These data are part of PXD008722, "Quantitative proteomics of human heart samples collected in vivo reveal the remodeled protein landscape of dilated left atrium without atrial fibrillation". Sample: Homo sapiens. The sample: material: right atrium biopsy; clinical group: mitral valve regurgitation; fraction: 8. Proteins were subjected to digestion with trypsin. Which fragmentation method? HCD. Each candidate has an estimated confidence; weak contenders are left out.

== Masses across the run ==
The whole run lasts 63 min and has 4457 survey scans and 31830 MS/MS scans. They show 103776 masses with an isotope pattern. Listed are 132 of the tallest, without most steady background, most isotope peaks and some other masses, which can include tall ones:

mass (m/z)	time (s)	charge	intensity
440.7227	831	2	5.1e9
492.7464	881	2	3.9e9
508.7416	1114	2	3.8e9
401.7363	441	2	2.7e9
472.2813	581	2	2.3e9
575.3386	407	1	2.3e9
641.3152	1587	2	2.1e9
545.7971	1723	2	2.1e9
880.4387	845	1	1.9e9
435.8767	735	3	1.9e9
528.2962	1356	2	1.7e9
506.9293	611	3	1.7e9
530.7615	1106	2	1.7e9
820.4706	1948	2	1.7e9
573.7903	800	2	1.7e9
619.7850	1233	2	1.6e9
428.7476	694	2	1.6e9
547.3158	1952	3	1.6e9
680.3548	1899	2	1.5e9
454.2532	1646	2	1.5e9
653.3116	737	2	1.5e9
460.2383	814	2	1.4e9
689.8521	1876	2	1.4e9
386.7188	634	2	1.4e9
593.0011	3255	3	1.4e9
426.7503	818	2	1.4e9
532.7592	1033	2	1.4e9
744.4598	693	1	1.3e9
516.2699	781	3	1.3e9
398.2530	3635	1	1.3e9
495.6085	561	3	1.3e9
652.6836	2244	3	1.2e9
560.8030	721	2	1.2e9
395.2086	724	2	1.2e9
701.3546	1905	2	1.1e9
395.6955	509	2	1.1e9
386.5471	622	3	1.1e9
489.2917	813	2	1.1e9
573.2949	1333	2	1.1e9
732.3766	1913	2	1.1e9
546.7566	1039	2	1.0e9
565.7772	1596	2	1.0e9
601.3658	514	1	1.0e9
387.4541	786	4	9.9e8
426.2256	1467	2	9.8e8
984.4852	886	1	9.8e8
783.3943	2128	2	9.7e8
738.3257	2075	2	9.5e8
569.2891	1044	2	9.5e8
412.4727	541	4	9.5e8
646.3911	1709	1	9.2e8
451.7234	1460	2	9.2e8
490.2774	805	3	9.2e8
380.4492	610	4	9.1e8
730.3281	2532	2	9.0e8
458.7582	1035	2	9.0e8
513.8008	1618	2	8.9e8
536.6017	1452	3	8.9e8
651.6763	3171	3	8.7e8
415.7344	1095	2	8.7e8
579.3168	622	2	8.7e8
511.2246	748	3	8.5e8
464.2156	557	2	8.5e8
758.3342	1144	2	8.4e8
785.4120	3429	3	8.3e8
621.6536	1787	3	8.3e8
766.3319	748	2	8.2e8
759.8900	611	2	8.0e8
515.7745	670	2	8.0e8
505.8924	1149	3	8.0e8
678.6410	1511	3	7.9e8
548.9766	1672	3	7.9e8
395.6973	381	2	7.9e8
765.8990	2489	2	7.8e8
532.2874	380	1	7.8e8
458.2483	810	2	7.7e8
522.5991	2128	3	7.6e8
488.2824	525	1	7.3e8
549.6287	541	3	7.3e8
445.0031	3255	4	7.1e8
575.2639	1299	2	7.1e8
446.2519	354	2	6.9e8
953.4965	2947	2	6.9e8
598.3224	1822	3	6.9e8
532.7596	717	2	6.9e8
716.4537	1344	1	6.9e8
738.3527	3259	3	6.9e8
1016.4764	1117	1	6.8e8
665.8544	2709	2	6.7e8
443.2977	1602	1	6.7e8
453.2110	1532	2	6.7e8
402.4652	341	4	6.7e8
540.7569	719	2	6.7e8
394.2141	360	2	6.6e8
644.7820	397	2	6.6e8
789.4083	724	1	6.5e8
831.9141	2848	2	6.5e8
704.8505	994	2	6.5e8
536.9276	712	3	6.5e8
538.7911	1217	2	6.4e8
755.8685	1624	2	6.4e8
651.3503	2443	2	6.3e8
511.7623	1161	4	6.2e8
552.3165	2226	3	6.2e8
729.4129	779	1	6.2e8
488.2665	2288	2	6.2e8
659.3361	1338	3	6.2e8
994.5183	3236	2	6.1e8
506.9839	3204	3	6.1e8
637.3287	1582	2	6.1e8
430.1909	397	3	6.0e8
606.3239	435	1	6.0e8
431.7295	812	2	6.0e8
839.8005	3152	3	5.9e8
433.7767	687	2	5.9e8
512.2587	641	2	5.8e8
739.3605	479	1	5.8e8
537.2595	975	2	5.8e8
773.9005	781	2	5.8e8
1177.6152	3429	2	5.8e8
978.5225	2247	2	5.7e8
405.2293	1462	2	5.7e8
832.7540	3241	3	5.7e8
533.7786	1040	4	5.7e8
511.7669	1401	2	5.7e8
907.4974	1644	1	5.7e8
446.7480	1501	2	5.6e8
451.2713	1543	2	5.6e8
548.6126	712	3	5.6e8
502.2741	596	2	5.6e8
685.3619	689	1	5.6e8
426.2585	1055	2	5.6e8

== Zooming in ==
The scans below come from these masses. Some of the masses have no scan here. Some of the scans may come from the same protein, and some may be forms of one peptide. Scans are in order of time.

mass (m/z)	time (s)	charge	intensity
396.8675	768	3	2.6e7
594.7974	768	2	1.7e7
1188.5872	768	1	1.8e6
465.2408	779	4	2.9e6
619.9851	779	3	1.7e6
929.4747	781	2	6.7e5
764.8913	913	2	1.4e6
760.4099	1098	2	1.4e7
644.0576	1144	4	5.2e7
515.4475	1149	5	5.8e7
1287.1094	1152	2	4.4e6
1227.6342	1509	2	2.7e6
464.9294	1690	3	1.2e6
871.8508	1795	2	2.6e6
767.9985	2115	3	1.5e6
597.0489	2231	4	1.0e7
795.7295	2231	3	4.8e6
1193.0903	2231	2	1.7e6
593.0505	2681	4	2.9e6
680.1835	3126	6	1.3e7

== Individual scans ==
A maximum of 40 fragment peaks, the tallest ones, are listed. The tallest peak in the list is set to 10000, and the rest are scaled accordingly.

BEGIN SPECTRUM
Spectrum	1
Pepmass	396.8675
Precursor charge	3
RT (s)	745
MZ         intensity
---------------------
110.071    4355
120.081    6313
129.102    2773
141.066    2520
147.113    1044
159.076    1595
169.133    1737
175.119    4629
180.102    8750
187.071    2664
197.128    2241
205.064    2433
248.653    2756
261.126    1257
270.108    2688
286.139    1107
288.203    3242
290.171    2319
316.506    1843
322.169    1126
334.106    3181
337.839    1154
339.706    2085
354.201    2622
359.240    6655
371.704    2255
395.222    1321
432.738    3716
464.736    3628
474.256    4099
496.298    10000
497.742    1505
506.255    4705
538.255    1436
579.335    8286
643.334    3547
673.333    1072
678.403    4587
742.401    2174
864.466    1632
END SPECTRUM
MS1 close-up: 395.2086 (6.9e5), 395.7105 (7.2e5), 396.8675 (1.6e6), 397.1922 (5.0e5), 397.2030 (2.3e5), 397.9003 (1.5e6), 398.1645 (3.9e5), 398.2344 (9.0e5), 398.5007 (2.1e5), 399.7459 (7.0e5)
Top candidate: IM[Oxidation]GEVM[Oxidation]HALR
Match confidence: 99%
Assigned peaks: 110.071: Imm-H; 175.119: y1; 197.128: b2-CH4SO; 248.653: y4 2+; 261.126: b2; 286.139: internal GEV; 288.203: y2; 290.171: y5-CH4SO 2+; 322.169: y5 2+; 334.106: internal M[Oxidation]GE; 339.706: y6-CH4SO 2+; 359.240: y3; 371.704: y6 2+; 432.738: y8-CH4SO 2+; 464.736: y8 2+; 496.298: y4; 506.255: y9-CH4SO 2+; 538.255: y9 2+; 579.335: y5-CH4SO; 643.334: y5; 678.403: y6-CH4SO; 742.401: y6; 864.466: y8-CH4SO

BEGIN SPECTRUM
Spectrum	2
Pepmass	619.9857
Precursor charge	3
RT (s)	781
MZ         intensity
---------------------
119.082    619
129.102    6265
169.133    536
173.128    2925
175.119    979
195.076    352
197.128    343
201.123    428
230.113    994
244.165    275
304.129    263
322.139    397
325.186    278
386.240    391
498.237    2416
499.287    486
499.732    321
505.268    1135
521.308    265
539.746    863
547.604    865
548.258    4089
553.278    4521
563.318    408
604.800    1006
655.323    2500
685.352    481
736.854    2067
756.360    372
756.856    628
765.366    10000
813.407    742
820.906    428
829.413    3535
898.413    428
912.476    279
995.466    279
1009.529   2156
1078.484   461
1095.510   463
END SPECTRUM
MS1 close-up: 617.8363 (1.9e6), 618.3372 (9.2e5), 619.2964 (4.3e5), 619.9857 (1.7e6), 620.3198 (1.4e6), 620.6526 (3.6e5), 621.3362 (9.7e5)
Top candidate: SIKGYTLPPHC[Carbamidomethyl]SRGER
Match confidence: 99%
Assigned peaks: 173.128: a2; 175.119: y1; 201.123: b2; 304.129: internal GYT-H2O; 322.139: internal GYT; 386.240: b4; 499.732: y8 2+; 539.746: y9-NH3 2+; 548.258: y9 2+; 553.278: y14 3+; 604.800: y10 2+; 655.323: y11 2+; 736.854: y12 2+; 756.360: y13-H2O 2+; 756.856: y13-NH3 2+; 765.366: y13 2+; 820.906: y14-NH3 2+; 829.413: y14 2+; 1078.484: y9-NH3; 1095.510: y9

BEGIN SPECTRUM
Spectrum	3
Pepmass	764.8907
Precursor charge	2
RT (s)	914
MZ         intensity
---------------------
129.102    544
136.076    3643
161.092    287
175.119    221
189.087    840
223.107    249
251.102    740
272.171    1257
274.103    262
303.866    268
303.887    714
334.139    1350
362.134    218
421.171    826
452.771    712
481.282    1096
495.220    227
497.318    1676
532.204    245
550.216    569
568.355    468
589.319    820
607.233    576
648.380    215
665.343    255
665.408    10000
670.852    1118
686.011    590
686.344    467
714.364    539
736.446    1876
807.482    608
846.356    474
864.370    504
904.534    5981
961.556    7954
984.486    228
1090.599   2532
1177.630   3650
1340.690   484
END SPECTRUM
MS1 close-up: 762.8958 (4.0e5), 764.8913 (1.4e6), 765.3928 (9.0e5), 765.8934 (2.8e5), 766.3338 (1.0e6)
Top candidate: TSYSEGPAAPAPKPR
Match confidence: 99%
Assigned peaks: 136.076: Imm-Y; 161.092: a2; 175.119: y1; 189.087: b2; 223.107: internal SY-CO; 251.102: internal SY; 272.171: y2; 274.103: internal SEG; 334.139: b3-H2O; 421.171: b4-H2O; 452.771: y9 2+; 481.282: y10 2+; 497.318: y4; 550.216: b5-H2O; 568.355: y5; 589.319: y12 2+; 607.233: b6-H2O; 648.380: y6-NH3; 665.408: y6; 670.852: y13 2+; 714.364: y14 2+; 736.446: y7; 807.482: y8; 846.356: b9-H2O; 864.370: b9; 904.534: y9; 961.556: y10; 1090.599: y11; 1177.630: y12; 1340.690: y13

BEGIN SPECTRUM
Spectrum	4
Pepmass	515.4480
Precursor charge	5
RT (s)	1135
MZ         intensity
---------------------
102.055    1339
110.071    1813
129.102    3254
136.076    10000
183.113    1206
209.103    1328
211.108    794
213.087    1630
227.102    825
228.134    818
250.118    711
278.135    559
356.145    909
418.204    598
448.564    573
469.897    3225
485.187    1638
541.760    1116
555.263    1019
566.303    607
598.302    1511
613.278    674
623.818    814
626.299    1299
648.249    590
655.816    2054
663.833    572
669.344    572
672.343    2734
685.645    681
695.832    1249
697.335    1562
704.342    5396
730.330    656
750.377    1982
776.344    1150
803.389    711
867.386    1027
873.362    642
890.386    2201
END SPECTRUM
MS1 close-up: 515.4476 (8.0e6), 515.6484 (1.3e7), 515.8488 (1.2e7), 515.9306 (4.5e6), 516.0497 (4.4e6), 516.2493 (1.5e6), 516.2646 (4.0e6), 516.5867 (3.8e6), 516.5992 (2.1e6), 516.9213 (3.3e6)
Top candidate: LNYKPEEEYPDLSKHNNHM[Oxidation]AK
Match confidence: 90%
Assigned peaks: 102.055: Imm-E; 110.071: Imm-H; 129.102: y1-H2O; 136.076: Imm-Y; 211.108: b2-NH3; 213.087: internal PD; 227.102: internal PE; 228.134: b2; 356.145: internal PEE; 469.897: y12 3+; 485.187: internal PEEE; 541.760: y9 2+; 566.303: y10-CH4SO 2+; 598.302: y10 2+; 623.818: y11-CH4SO 2+; 648.249: internal PEEEY; 655.816: y11 2+; 672.343: y12-CH4SO 2+; 685.645: y17 3+; 695.832: y12-NH3 2+; 704.342: y12 2+; 730.330: y6; 803.389: y7-CH4SO; 867.386: y7
Probably co-isolated: HALLEADVAAHQDR [z=3] - 209.103: b2; 418.204: y3; 555.263: y4; 626.299: y5; 697.335: y6; 750.377: b7

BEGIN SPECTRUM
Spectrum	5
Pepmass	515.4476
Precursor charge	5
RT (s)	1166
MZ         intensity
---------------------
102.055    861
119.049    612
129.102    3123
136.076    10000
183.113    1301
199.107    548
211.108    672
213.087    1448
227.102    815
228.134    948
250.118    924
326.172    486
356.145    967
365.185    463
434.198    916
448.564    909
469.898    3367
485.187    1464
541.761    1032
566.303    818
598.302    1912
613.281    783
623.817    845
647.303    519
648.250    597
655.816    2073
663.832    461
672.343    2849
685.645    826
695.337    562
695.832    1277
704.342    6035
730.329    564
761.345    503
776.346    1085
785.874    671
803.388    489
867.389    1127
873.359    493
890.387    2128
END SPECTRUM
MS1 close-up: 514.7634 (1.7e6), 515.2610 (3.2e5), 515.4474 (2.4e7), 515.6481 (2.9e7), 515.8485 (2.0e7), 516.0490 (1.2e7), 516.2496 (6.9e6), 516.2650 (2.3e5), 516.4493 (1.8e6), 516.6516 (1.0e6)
The same precursor as scan 4. Recurring here: that scan's y6, y7, y9 2+, y10 2+, y11 2+, y12 2+, y12 3+ and y17 3+.
Top candidate: LNYKPEEEYPDLSKHNNHM[Oxidation]AK
Match confidence: 99%
Assigned peaks: 102.055: Imm-E; 129.102: y1-H2O; 136.076: Imm-Y; 199.107: internal PE-CO; 211.108: b2-NH3; 213.087: internal PD; 227.102: internal PE; 228.134: b2; 326.172: internal PDL; 356.145: internal PEE; 365.185: y3; 434.198: y7 2+; 469.898: y12 3+; 485.187: internal PEEE; 541.761: y9 2+; 566.303: y10-CH4SO 2+; 598.302: y10 2+; 623.817: y11-CH4SO 2+; 647.303: y11-NH3 2+; 648.250: internal PEEEY; 655.816: y11 2+; 672.343: y12-CH4SO 2+; 685.645: y17 3+; 695.337: y12-H2O 2+; 695.832: y12-NH3 2+; 704.342: y12 2+; 730.329: y6; 785.874: y13 2+; 803.388: y7-CH4SO; 867.389: y7

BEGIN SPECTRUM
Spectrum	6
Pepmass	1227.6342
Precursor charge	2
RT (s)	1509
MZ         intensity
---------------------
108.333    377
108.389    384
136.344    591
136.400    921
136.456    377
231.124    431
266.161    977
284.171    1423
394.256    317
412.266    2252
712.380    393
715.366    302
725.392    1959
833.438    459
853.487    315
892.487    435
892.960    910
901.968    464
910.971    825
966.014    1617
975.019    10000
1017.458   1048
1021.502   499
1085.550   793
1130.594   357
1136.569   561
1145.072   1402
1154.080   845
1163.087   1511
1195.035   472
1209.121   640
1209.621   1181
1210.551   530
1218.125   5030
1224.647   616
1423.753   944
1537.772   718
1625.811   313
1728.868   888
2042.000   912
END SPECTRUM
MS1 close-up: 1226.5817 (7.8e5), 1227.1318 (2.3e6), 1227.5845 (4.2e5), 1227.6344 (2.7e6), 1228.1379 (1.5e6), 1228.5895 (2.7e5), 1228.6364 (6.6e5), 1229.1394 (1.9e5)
Top candidate: ELFDPIISDRHGGYKPTDKHK picked at isotope +1
Match confidence: 99%
Assigned peaks: 266.161: y2-H2O; 284.171: y2; 394.256: y3-H2O; 412.266: y3; 712.380: y12 2+; 715.366: b6; 725.392: y6; 853.487: y7; 966.014: y17-H2O 2+; 975.019: y17 2+; 1021.502: b18 2+; 1085.550: b19 2+; 1130.594: y10; 1145.072: b20-H2O 2+; 1154.080: b20 2+; 1218.125: parent-H2O 2+; 1423.753: y12; 1625.811: y14; 1728.868: b15; 2042.000: b18

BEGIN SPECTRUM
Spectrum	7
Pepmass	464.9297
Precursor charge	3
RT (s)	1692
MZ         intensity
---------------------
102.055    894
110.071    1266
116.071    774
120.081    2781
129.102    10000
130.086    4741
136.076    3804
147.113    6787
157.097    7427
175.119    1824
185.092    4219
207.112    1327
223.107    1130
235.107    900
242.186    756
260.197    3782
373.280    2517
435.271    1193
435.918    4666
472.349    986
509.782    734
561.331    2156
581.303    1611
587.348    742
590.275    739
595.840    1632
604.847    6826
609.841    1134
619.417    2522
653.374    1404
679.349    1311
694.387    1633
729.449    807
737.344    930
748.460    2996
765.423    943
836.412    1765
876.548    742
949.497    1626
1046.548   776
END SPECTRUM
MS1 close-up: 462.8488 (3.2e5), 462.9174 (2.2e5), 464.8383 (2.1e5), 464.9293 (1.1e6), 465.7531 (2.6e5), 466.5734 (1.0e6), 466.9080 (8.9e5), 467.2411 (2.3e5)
Top candidate: SPSGSTKEFVLLK
Match confidence: 99%
Assigned peaks: 102.055: Imm-E; 120.081: Imm-F; 129.102: y1-H2O; 130.086: y1-NH3; 147.113: y1; 157.097: a2; 185.092: b2; 242.186: y2-H2O; 260.197: y2; 373.280: y3; 435.918: y12 3+; 472.349: y4; 561.331: y10 2+; 595.840: y11-H2O 2+; 604.847: y11 2+; 619.417: y5; 653.374: y12 2+; 748.460: y6; 876.548: y7

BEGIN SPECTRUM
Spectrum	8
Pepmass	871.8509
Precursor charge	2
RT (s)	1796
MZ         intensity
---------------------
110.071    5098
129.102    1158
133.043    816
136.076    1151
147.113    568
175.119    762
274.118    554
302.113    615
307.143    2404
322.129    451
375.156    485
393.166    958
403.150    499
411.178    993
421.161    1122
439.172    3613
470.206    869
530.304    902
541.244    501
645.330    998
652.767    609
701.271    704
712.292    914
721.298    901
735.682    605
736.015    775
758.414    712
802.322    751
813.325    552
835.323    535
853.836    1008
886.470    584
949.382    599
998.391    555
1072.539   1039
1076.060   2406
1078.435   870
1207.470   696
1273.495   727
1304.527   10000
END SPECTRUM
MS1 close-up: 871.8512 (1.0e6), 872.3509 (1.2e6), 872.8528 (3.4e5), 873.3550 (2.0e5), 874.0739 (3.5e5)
Top candidate: [Formyl]-SWHPEEFTC[Carbamidomethyl]AYC[Carbamidomethyl]K
Match confidence: 80%
Assigned peaks: 110.071: Imm-H; 129.102: y1-H2O; 133.043: Imm-C(cam); 136.076: Imm-Y; 147.113: y1; 274.118: a2; 302.113: b2; 307.143: y2; 411.178: a3; 421.161: b3-H2O; 439.172: b3; 470.206: y3; 541.244: y4; 652.767: y10 2+; 701.271: y5; 712.292: y11-H2O 2+; 721.298: y11 2+; 802.322: y6; 949.382: y7; 1078.435: y8; 1207.470: y9; 1273.495: b10; 1304.527: y10

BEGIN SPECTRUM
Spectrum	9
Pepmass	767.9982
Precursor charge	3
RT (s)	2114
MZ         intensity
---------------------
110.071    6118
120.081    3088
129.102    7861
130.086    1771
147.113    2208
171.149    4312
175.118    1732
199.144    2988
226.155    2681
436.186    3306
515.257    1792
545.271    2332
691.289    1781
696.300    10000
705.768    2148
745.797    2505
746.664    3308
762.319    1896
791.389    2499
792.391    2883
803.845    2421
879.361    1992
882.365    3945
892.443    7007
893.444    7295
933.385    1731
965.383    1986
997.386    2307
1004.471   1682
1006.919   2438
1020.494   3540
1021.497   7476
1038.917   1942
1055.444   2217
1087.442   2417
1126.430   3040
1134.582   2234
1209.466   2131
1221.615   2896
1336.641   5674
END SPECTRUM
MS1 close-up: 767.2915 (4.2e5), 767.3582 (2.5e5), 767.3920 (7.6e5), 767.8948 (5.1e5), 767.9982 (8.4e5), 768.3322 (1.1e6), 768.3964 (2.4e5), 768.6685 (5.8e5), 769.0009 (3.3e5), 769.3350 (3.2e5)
Top candidate: KPFGN[Deamidated]SLFHM[Oxidation]EDGEPYC[Carbamidomethyl]EK
Match confidence: 98%
Assigned peaks: 110.071: Imm-H; 120.081: Imm-F; 129.102: y1-H2O; 130.086: y1-NH3; 147.113: y1; 226.155: b2; 436.186: y3; 515.257: b9 2+; 545.271: b5; 696.300: y5; 705.768: y11 2+; 746.664: parent-CH4SO 3+; 762.319: parent-NH3 3+; 803.845: b14 2+; 879.361: y14 2+; 882.365: y7; 933.385: y16-CH4SO 2+; 965.383: y16 2+; 997.386: y8; 1006.919: y17-CH4SO 2+; 1038.917: y17 2+; 1055.444: y18-CH4SO 2+; 1087.442: y18 2+; 1126.430: y9; 1209.466: y10-CH4SO

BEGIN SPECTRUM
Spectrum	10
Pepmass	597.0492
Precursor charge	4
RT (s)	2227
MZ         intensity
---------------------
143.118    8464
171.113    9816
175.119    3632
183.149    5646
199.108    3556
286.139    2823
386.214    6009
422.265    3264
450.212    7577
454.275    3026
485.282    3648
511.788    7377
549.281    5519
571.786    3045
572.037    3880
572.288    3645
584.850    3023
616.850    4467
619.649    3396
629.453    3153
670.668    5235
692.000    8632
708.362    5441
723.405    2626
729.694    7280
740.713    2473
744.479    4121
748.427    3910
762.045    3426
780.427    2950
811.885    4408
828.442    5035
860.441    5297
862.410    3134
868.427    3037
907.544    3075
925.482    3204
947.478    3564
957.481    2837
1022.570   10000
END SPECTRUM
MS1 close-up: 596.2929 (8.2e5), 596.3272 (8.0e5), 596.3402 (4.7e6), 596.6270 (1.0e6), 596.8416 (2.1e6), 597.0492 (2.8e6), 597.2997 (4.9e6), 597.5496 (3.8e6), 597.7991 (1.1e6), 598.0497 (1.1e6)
Top candidate: TPLC[Carbamidomethyl]GHC[Carbamidomethyl]NNVIRGPFLVAM[Oxidation]GR
Match confidence: 99%
Assigned peaks: 171.113: a2; 175.119: y1; 199.108: b2; 386.214: y4-CH4SO; 450.212: y4; 485.282: y5-CH4SO; 549.281: y5; 571.786: y20 4+; 572.037: y20 4+ M+1; 572.288: y20 4+ M+2; 584.850: y11-CH4SO 2+; 616.850: y11 2+; 619.649: y16 3+; 692.000: y18 3+; 723.405: y13 2+; 729.694: y19 3+; 748.427: y14-CH4SO 2+; 762.045: y20 3+; 780.427: y14 2+; 828.442: y15-CH4SO 2+; 860.441: y15 2+; 862.410: b15 2+; 925.482: y17-CH4SO 2+; 957.481: y17 2+

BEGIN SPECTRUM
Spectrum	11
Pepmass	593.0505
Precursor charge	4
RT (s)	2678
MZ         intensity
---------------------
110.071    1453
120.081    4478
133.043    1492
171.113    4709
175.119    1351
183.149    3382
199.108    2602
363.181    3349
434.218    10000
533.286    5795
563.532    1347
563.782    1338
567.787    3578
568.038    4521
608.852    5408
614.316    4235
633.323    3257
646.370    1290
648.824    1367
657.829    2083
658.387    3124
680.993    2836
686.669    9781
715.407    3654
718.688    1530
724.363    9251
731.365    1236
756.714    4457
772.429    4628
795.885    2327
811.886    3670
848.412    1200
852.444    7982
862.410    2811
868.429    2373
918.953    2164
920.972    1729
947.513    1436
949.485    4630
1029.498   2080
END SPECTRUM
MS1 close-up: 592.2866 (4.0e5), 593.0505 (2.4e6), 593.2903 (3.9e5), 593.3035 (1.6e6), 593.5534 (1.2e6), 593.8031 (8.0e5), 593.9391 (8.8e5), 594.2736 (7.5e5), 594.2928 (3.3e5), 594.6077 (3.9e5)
Compared with scan 10, the neutral mass is about 15.99 Da lighter. Shared peaks include scan 10's b2, b15 2+ and y1. Shifted by that mass, divided by the ion's charge: scan 10's y4 to 434.218, y5 to 533.286, y11 2+ to 608.852, y13 2+ to 715.407, y14 2+ to 772.429.
Top candidate: TPLC[Carbamidomethyl]GHC[Carbamidomethyl]NNVIRGPFLVAMGR
Match confidence: 99%
Assigned peaks: 110.071: Imm-H; 120.081: Imm-F; 133.043: Imm-C(cam); 171.113: a2; 175.119: y1; 199.108: b2; 363.181: y3; 434.218: y4; 533.286: y5; 567.787: y20 4+; 568.038: y20 4+ M+1; 608.852: y11 2+; 614.316: y16 3+; 633.323: y17 3+; 646.370: y6; 658.387: y12 2+; 686.669: y18 3+; 715.407: y13 2+; 724.363: y19 3+; 756.714: y20 3+; 772.429: y14 2+; 852.444: y15 2+; 862.410: b15 2+; 918.953: b16 2+; 920.972: y16 2+; 947.513: y9; 949.485: y17 2+; 1029.498: y18 2+

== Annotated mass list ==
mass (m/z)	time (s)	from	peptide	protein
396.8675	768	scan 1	IM[Oxidation]GEVM[Oxidation]HALR	LDB3
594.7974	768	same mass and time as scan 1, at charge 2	IM[Oxidation]GEVM[Oxidation]HALR	LDB3
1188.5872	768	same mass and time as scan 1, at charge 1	IM[Oxidation]GEVM[Oxidation]HALR	LDB3
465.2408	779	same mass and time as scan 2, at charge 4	SIKGYTLPPHC[Carbamidomethyl]SRGER	CKM
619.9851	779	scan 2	SIKGYTLPPHC[Carbamidomethyl]SRGER	CKM
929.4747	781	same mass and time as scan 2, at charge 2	SIKGYTLPPHC[Carbamidomethyl]SRGER	CKM
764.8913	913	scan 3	TSYSEGPAAPAPKPR	LDB3
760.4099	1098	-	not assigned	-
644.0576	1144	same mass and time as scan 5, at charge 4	LNYKPEEEYPDLSKHNNHM[Oxidation]AK	CKM
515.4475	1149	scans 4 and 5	LNYKPEEEYPDLSKHNNHM[Oxidation]AK	CKM
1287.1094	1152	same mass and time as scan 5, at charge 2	LNYKPEEEYPDLSKHNNHM[Oxidation]AK	CKM
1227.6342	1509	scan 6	ELFDPIISDRHGGYKPTDKHK picked at isotope +1	CKM
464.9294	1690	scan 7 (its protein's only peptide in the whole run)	SPSGSTKEFVLLK	IGSF1 (rests on one peptide)
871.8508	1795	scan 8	[Formyl]-SWHPEEFTC[Carbamidomethyl]AYC[Carbamidomethyl]K (uncertain)	LDB3, if the peptide is right
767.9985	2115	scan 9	KPFGN[Deamidated]SLFHM[Oxidation]EDGEPYC[Carbamidomethyl]EK	LDB3
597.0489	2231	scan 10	TPLC[Carbamidomethyl]GHC[Carbamidomethyl]NNVIRGPFLVAM[Oxidation]GR	LDB3
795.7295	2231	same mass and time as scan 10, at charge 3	TPLC[Carbamidomethyl]GHC[Carbamidomethyl]NNVIRGPFLVAM[Oxidation]GR	LDB3
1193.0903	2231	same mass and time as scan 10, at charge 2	TPLC[Carbamidomethyl]GHC[Carbamidomethyl]NNVIRGPFLVAM[Oxidation]GR	LDB3
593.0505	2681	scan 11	TPLC[Carbamidomethyl]GHC[Carbamidomethyl]NNVIRGPFLVAMGR	LDB3
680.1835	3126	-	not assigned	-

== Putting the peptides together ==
- Scans 1, 3, 9, 10 and 11: 4 peptides of LIM domain-binding protein 3 (LDB3, O75112). These scans cover residues 382-396, 548-568, 617-626 and 641-659 of its 727 residues. Scan 8 may belong here too.
- Scans 2, 4, 5 and 6: 3 peptides of Creatine kinase M-type (CKM, P06732). These scans cover residues 12-32, 87-107 and 136-151 of its 381 residues.